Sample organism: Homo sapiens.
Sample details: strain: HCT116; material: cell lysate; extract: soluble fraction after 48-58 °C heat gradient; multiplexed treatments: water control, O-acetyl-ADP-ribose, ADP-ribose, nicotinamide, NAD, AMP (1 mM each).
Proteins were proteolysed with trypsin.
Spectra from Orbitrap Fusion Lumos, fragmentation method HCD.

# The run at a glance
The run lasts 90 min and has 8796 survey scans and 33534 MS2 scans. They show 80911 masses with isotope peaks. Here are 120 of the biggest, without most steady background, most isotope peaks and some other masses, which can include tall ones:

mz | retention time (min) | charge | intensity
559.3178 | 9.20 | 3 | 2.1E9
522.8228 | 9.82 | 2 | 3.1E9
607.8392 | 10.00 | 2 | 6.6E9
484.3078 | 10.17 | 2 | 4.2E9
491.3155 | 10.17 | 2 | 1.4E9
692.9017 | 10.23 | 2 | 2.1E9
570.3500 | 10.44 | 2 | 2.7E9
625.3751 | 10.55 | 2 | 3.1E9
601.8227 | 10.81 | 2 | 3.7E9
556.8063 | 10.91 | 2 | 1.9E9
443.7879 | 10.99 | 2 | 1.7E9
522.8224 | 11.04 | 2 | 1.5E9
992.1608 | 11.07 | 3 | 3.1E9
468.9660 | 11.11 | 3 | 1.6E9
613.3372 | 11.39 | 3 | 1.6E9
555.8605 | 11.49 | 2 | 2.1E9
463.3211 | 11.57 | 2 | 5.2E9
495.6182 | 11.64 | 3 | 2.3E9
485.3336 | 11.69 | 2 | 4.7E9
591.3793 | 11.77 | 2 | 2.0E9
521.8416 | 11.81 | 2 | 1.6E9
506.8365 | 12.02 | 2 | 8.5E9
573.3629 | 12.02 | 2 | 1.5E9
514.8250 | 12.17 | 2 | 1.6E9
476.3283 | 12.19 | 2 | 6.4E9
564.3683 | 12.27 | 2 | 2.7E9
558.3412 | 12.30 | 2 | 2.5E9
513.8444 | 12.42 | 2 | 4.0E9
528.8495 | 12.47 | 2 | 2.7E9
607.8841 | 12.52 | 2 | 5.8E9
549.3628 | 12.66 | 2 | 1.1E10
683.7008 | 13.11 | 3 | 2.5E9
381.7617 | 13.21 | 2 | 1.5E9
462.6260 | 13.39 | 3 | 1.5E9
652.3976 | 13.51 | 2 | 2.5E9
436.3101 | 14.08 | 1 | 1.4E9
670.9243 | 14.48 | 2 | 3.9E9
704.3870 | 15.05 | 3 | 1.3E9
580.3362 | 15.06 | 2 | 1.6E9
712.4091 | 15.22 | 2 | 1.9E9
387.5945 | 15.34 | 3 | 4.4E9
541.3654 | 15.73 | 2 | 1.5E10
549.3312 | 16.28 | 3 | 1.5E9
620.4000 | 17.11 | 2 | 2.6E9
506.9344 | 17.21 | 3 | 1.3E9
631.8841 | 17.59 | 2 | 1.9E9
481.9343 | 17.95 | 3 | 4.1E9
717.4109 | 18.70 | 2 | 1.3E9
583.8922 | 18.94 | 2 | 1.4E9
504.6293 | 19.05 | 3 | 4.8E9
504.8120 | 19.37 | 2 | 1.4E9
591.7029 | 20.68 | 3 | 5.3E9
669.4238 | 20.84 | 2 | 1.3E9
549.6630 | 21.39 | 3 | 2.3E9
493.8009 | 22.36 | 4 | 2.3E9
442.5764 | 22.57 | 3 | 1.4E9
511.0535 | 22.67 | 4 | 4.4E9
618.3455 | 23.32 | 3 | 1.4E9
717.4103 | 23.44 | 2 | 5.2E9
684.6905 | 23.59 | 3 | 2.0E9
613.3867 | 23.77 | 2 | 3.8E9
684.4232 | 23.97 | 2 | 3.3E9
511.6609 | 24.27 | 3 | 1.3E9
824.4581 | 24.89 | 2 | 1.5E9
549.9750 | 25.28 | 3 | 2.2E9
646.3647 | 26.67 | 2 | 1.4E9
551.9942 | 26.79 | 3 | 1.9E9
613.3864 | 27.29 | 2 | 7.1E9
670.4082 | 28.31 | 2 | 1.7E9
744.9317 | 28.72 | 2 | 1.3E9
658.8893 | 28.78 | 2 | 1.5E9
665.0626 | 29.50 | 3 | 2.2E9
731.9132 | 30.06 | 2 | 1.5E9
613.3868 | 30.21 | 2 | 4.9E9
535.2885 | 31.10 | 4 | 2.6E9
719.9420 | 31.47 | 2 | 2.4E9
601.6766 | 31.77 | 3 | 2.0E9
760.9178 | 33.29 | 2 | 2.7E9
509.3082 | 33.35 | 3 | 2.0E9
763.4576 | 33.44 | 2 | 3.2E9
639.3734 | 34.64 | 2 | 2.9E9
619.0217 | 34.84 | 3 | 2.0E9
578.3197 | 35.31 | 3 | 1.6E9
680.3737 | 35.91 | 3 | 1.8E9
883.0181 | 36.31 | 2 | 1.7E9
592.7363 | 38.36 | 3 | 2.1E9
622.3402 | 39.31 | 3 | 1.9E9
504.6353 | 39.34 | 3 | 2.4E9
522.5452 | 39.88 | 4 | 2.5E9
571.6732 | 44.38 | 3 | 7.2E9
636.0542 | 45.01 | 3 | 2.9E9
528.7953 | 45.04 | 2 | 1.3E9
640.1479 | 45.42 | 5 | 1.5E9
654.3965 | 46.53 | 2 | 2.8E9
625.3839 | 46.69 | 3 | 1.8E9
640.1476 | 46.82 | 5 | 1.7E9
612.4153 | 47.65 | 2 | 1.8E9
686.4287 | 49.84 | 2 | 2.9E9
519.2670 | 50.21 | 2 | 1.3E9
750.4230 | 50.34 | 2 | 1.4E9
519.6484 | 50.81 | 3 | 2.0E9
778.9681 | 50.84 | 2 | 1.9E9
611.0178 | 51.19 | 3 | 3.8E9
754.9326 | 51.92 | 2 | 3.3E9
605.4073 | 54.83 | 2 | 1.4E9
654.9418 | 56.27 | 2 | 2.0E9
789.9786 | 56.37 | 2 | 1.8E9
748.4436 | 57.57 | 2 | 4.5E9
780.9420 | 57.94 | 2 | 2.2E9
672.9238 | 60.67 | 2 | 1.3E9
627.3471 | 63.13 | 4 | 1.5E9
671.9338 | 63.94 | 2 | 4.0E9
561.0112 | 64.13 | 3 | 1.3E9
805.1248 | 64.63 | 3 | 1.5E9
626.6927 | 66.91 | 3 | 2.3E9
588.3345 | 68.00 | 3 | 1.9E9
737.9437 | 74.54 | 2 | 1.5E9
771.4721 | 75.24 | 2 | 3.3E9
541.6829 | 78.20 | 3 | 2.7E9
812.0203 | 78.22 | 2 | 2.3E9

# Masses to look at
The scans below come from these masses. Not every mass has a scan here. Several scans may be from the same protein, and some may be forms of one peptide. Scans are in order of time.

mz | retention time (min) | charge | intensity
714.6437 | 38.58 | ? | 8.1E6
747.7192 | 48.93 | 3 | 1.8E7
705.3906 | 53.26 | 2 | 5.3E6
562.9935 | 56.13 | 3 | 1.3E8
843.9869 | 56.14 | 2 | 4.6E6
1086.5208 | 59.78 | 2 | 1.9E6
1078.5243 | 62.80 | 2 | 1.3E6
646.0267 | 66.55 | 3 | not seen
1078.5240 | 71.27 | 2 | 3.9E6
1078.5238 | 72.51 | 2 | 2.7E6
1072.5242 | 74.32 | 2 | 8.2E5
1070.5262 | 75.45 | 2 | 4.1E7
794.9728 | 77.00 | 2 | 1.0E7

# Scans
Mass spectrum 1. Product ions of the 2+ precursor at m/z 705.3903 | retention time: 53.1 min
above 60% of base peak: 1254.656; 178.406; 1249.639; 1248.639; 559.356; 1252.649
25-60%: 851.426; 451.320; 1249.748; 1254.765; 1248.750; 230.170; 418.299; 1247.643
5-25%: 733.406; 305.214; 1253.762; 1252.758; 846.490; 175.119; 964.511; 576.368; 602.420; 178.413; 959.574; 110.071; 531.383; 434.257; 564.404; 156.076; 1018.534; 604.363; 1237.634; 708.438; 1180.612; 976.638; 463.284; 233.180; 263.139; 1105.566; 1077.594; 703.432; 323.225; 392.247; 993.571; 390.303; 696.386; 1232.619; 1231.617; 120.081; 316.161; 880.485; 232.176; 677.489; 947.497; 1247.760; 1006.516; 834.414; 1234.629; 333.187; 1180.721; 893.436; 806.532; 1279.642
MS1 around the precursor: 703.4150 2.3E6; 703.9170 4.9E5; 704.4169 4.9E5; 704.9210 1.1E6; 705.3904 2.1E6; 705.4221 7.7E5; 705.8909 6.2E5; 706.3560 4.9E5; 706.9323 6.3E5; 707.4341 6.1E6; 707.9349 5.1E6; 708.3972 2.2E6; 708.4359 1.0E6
ID: (tmtpro)-SALC(cam)DLLGTR
P(correct): 99%
From: Protein transport protein Sec31A (SEC31A, O94979)
Assignments:
175.119 y1
333.187 y3
559.356 y5
834.414 y7
947.497 y8
1018.534 y9
392.247 b1
463.284 b2
576.368 b3
851.426 b5
964.511 b6
1077.594 b7
316.161 y3-NH3
696.386 p-H2O(2+)
305.214 intact tag

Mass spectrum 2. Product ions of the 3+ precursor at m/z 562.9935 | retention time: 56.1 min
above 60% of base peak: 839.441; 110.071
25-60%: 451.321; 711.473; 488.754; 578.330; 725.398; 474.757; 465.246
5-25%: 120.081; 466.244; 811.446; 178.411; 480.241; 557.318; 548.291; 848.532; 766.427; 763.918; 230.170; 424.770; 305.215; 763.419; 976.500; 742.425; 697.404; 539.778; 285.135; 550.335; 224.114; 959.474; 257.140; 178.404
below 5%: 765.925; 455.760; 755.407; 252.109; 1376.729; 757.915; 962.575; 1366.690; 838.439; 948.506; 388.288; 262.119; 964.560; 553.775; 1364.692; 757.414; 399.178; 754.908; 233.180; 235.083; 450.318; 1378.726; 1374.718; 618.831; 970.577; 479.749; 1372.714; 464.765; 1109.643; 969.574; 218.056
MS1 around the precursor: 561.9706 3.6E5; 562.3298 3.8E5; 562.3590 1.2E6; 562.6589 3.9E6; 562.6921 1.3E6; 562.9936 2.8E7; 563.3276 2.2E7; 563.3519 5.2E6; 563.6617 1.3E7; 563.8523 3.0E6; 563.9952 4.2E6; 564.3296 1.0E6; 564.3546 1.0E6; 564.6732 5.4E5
ID: (tmtpro)-C(cam)LFNHFLK(tmtpro)
P(correct): 99%
From: RNA ligase 1 (RLIG1, Q8N999)
Assignments:
451.321 y1
711.473 y3
848.532 y4
424.770 y4(2+)
962.575 y5
1109.643 y6
465.246 b1
578.330 b2
725.398 b3
839.441 b4
976.500 b5
488.754 b5(2+)
618.831 b7(2+)
959.474 b5-NH3
479.749 b5-H2O(2+)
480.241 b5-NH3(2+)
553.775 b6-NH3(2+)
550.335 a2
697.404 a3
811.446 a4
948.506 a5
557.318 p-NH3(3+)
224.114 internal NH-CO
252.109 internal NH
257.140 internal HF-CO
262.119 internal FN
285.135 internal HF
399.178 internal FNH
110.071 imm. H
120.081 imm. F
305.215 intact tag

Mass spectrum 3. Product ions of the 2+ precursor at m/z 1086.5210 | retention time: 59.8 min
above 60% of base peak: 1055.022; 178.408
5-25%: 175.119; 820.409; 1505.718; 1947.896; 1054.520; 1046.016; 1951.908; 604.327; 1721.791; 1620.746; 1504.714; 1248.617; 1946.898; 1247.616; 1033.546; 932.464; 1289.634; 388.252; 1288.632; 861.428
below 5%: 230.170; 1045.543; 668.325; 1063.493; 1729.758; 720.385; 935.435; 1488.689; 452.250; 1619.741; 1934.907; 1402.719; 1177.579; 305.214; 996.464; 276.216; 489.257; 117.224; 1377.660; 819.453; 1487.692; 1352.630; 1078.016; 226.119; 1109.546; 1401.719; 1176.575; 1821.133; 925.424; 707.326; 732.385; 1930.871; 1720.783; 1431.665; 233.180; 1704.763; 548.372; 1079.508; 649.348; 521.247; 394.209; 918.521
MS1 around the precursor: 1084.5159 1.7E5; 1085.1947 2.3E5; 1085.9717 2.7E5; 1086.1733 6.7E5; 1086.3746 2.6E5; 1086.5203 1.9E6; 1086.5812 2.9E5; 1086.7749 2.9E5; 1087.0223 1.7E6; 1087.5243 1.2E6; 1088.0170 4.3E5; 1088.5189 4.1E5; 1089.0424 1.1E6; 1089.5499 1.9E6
ID: (tmtpro)-M(ox)TDQEAIQDLW(diox)QWR
P(correct): 45%
Not ruled out: (tmtpro)-M(ox)TDQEAIQDLWQW(diox)R (40%)
Too few site-determining ions to place the modification firmly.
From: Nucleophosmin (NPM1, P06748)
Assignments (top candidate):
175.119 y1
489.257 y3
707.326 y4
820.409 y5
935.435 y6
1063.493 y7
1176.575 y8
1247.616 y9
1504.714 y11
1619.741 y12
1720.783 y13
452.250 b1
668.325 b3
925.424 b5
996.464 b6
1109.546 b7
1352.630 b9
1487.692 y11-NH3
604.327 b3-CH4SO
732.385 b4-CH4SO
861.428 b5-CH4SO
932.464 b6-CH4SO
1045.543 b7-CH4SO
1288.632 b9-CH4SO
1401.719 b10-CH4SO
1054.520 p-CH4SO(2+)
1078.016 p-NH3(2+)
305.214 intact tag
1177.579 y8 isotope
1248.617 y9 isotope
1289.634 b9-CH4SO isotope
1402.719 b10-CH4SO isotope
1488.689 y11-NH3 isotope

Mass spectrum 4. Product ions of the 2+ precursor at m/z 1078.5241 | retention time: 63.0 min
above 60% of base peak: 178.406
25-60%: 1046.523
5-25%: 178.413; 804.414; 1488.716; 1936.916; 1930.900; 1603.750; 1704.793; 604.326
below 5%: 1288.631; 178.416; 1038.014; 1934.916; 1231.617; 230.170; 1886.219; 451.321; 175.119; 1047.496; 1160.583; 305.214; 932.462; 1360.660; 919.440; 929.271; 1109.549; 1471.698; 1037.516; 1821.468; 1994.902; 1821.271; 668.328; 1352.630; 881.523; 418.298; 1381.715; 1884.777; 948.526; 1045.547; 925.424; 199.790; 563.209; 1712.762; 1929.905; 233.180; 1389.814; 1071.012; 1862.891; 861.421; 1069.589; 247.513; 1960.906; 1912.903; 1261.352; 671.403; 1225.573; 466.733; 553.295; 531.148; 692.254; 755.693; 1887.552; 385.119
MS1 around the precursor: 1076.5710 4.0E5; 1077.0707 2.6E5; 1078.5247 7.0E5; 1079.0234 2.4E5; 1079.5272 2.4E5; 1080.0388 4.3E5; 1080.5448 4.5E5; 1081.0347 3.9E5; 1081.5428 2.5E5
ID: (tmtpro)-M(ox)TDQEAIQDLW(ox)QWR
P(correct): 35%
Not ruled out: (tmtpro)-M(ox)TDQEAIQDLWQW(ox)R (35%)
Too few site-determining ions to place the modification firmly.
From: Nucleophosmin (NPM1, P06748), if the peptide is right
Assignments (top candidate):
175.119 y1
804.414 y5
919.440 y6
1047.496 y7
1160.583 y8
1231.617 y9
1360.660 y10
1488.716 y11
1603.750 y12
1704.793 y13
553.295 b2
668.328 b3
925.424 b5
1109.549 b7
1352.630 b9
1471.698 y11-NH3
604.326 b3-CH4SO
861.421 b5-CH4SO
932.462 b6-CH4SO
1045.547 b7-CH4SO
1288.631 b9-CH4SO
1046.523 p-CH4SO(2+)
305.214 intact tag

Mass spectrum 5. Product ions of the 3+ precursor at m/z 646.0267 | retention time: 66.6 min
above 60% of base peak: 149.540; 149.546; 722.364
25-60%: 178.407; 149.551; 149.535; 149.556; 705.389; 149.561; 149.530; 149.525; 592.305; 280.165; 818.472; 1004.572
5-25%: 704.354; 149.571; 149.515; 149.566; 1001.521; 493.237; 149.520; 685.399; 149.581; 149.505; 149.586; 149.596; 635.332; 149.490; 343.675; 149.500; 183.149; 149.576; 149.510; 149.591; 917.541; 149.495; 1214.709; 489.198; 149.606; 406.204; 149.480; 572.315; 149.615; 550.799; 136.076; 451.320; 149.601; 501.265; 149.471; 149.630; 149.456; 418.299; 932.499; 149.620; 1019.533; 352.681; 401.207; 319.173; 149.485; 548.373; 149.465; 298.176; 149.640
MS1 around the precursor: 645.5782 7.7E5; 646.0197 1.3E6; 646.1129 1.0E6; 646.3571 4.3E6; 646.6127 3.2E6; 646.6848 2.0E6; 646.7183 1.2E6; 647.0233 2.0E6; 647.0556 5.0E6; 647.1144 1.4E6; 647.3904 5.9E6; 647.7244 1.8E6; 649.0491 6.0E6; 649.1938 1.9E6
ID: (tmtpro)-DNTSPISVILVSSGSR
P(correct): 99%
From: GATOR1 complex protein NPRL3 (NPRL3, Q12980)
Assignments:
319.173 y3
406.204 y4
493.237 y5
592.305 y6
705.389 y7
818.472 y8
917.541 y9
1004.572 y10
1214.709 y12
635.332 b3
722.364 b4
932.499 b6
1019.533 b7
704.354 b4-H2O
1001.521 b7-H2O
280.165 internal SPI-H2O
298.176 internal SPI

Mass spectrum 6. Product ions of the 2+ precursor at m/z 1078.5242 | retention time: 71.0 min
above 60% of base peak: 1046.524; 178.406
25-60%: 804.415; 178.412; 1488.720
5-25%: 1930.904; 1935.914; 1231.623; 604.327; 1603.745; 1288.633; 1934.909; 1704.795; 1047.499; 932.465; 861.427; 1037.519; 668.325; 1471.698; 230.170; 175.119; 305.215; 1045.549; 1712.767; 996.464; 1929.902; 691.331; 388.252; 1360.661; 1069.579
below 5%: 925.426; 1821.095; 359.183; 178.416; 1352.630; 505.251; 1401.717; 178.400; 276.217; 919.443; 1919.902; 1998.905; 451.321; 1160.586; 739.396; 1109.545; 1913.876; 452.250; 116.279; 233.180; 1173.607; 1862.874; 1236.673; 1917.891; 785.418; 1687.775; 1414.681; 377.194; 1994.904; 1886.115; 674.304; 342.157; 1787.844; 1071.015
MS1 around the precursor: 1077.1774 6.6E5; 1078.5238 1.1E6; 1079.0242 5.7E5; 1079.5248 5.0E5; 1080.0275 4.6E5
ID: (tmtpro)-M(ox)TDQEAIQDLWQW(ox)R
P(correct): 90%
From: Nucleophosmin (NPM1, P06748)
Assignments:
175.119 y1
377.194 y2
505.251 y3
691.331 y4
804.415 y5
919.443 y6
1047.499 y7
1160.586 y8
1231.623 y9
1360.661 y10
1488.720 y11
1603.745 y12
1704.795 y13
452.250 b1
668.325 b3
925.426 b5
996.464 b6
1109.545 b7
1352.630 b9
359.183 y2-H2O
674.304 y4-NH3
1471.698 y11-NH3
1687.775 y13-NH3
604.327 b3-CH4SO
861.427 b5-CH4SO
932.465 b6-CH4SO
1045.549 b7-CH4SO
1173.607 b8-CH4SO
1288.633 b9-CH4SO
1401.717 b10-CH4SO
1046.524 p-CH4SO(2+)
305.215 intact tag

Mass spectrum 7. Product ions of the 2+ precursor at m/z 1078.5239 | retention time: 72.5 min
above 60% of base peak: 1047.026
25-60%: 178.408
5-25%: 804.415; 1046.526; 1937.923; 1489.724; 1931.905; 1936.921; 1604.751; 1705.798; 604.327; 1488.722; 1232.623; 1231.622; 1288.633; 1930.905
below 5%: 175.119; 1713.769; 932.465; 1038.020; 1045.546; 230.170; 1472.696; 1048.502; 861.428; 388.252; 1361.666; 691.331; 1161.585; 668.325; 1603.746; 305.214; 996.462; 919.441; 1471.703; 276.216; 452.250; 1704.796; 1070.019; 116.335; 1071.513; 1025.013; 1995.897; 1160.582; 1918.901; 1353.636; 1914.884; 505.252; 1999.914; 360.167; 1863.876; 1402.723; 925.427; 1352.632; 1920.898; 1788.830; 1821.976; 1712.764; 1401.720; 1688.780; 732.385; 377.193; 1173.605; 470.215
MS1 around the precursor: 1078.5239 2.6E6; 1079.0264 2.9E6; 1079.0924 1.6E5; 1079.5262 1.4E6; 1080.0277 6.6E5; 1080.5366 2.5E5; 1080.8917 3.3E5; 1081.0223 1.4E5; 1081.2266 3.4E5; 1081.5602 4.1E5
The same precursor as scan 6, but 2 min later. Shared peaks include that scan's y4, y5, y6, y8, y9, y11, y12 and y13.
ID: (tmtpro)-M(ox)TDQEAIQDLWQW(ox)R
P(correct): 90%
From: Nucleophosmin (NPM1, P06748)
Assignments:
175.119 y1
377.193 y2
505.252 y3
691.331 y4
804.415 y5
919.441 y6
1160.582 y8
1231.622 y9
1488.722 y11
1603.746 y12
1704.796 y13
452.250 b1
668.325 b3
925.427 b5
996.462 b6
1352.632 b9
360.167 y2-NH3
1471.703 y11-NH3
604.327 b3-CH4SO
732.385 b4-CH4SO
861.428 b5-CH4SO
932.465 b6-CH4SO
1045.546 b7-CH4SO
1173.605 b8-CH4SO
1288.633 b9-CH4SO
1401.720 b10-CH4SO
1046.526 p-CH4SO(2+)
1070.019 p-NH3(2+)
305.214 intact tag
1161.585 y8 isotope
1232.623 y9 isotope
1353.636 b9 isotope
1402.723 b10-CH4SO isotope
1472.696 y11-NH3 isotope

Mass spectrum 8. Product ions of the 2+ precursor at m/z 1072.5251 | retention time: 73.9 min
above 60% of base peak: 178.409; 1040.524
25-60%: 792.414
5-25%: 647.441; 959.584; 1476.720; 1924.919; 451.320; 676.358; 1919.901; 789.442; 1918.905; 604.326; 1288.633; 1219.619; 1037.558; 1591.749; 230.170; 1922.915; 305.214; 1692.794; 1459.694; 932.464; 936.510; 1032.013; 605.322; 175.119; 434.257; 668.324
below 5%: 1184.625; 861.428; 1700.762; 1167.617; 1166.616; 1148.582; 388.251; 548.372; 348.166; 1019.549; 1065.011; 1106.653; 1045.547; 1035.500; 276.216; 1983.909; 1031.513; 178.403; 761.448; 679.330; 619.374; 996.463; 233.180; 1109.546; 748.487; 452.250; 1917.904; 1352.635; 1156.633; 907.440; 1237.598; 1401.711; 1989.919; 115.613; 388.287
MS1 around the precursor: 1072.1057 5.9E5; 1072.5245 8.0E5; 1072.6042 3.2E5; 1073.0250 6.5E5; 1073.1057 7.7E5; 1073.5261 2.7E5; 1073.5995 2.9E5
Relative to scan 7, this peptide measures about 12.00 Da lighter. Shared peaks include that scan's b1, b3, b6, b9 and y1. Moved by the same mass: that scan's y4 to 679.330, y5 to 792.414, y6 to 907.440, y8 to 1148.582, y9 to 1219.619.
ID: (tmtpro)-M(ox)TDQEAIQDLWQW(kyn)R
P(correct): 85%
Not ruled out: (tmtpro)-M(ox)TDQEAIQDLW(kyn)QWR (5%)
Too few site-determining ions to place the modification firmly.
From: Nucleophosmin (NPM1, P06748)
Assignments (top candidate):
175.119 y1
679.330 y4
792.414 y5
907.440 y6
1035.500 y7
1148.582 y8
1219.619 y9
1476.720 y11
1591.749 y12
1692.794 y13
452.250 b1
668.324 b3
996.463 b6
1109.546 b7
1237.598 b8
1352.635 b9
348.166 y2-NH3
1459.694 y11-NH3
604.326 b3-CH4SO
861.428 b5-CH4SO
932.464 b6-CH4SO
1045.547 b7-CH4SO
1288.633 b9-CH4SO
1401.711 b10-CH4SO
1040.524 p-CH4SO(2+)
305.214 intact tag

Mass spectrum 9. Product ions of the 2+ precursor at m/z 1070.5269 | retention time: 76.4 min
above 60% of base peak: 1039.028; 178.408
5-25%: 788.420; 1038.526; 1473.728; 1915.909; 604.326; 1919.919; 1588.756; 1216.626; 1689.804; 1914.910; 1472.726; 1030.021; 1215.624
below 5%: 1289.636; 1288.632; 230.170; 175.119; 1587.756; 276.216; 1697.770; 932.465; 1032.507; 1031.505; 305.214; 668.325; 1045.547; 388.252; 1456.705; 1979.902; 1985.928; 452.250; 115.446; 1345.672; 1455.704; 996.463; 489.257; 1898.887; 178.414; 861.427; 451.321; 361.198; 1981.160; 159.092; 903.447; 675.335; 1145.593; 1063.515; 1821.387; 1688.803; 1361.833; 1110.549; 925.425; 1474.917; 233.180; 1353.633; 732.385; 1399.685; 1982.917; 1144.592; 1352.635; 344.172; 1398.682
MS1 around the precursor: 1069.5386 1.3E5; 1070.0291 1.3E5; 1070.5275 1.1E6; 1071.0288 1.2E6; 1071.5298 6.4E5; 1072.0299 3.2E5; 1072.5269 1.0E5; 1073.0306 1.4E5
Against scan 7, the neutral mass is about 15.99 Da lighter. Recurring here: that scan's b1, b3, b5, b6, b9 and y1. Shifted by that mass: scan 7's y2 to 361.198, y3 to 489.257, y4 to 675.335, y5 to 788.420, y6 to 903.447.
ID: (tmtpro)-M(ox)TDQEAIQDLWQWR
P(correct): 99%
From: Nucleophosmin (NPM1, P06748)
Assignments:
175.119 y1
361.198 y2
489.257 y3
675.335 y4
788.420 y5
903.447 y6
1031.505 y7
1144.592 y8
1215.624 y9
1472.726 y11
1587.756 y12
1688.803 y13
452.250 b1
668.325 b3
925.425 b5
996.463 b6
1352.635 b9
344.172 y2-NH3
1455.704 y11-NH3
604.326 b3-CH4SO
732.385 b4-CH4SO
861.427 b5-CH4SO
932.465 b6-CH4SO
1045.547 b7-CH4SO
1288.632 b9-CH4SO
1038.526 p-CH4SO(2+)
159.092 imm. W
305.214 intact tag
1032.507 y7 isotope
1145.593 y8 isotope
1216.626 y9 isotope
1289.636 b9-CH4SO isotope
1353.633 b9 isotope
1456.705 y11-NH3 isotope

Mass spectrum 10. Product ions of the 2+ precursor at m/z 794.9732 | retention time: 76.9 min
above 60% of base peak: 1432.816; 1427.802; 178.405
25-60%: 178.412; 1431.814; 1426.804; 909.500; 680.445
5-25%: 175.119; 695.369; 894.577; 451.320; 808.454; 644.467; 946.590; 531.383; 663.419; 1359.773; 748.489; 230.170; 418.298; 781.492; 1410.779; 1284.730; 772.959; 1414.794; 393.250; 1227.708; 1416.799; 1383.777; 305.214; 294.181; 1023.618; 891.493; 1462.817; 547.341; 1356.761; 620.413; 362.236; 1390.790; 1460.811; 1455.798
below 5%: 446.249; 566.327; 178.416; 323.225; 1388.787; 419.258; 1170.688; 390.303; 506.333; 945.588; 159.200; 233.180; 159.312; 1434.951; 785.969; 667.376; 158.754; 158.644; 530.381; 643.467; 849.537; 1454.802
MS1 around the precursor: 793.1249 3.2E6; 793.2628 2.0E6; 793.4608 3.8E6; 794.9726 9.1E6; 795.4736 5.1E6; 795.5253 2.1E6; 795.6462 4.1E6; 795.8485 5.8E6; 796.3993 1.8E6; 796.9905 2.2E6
ID: (tmtpro)-GGFEITPPVVLR
P(correct): 99%
From: Nucleophosmin (NPM1, P06748)
Assignments:
175.119 y1
680.445 y6
781.492 y7
894.577 y8
1023.618 y9
1170.688 y10
1227.708 y11
362.236 b1
419.258 b2
566.327 b3
695.369 b4
808.454 b5
909.500 b6
663.419 y6-NH3
891.493 b6-H2O
667.376 a4
785.969 p-H2O(2+)
294.181 internal PPV
393.250 internal PPVV
506.333 internal PPVVL
305.214 intact tag

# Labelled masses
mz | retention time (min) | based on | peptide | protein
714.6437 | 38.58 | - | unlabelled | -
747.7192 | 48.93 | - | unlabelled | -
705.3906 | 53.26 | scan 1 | (tmtpro)-SALC(cam)DLLGTR | SEC31A
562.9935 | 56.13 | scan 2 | (tmtpro)-C(cam)LFNHFLK(tmtpro) | RLIG1
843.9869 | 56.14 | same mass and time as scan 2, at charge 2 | (tmtpro)-C(cam)LFNHFLK(tmtpro) | RLIG1
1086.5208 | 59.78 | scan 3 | (tmtpro)-M(ox)TDQEAIQDLW(diox)QWR (site uncertain) | NPM1
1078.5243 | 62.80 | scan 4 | (tmtpro)-M(ox)TDQEAIQDLW(ox)QWR (only a guess) | NPM1, if the peptide is right
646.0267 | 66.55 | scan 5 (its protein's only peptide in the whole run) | (tmtpro)-DNTSPISVILVSSGSR | NPRL3 (rests on one peptide)
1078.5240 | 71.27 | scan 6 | (tmtpro)-M(ox)TDQEAIQDLWQW(ox)R | NPM1
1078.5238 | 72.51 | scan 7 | (tmtpro)-M(ox)TDQEAIQDLWQW(ox)R | NPM1
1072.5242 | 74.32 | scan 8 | (tmtpro)-M(ox)TDQEAIQDLWQW(kyn)R (site uncertain) | NPM1
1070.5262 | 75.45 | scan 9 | (tmtpro)-M(ox)TDQEAIQDLWQWR | NPM1
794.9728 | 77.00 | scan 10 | (tmtpro)-GGFEITPPVVLR | NPM1

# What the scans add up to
- Scans 3, 6, 7, 8, 9 and 10: 2 peptides of Nucleophosmin (NPM1, P06748). These scans cover residues 90-101 and 278-291 of its 294 residues. Scan 4 may belong here too.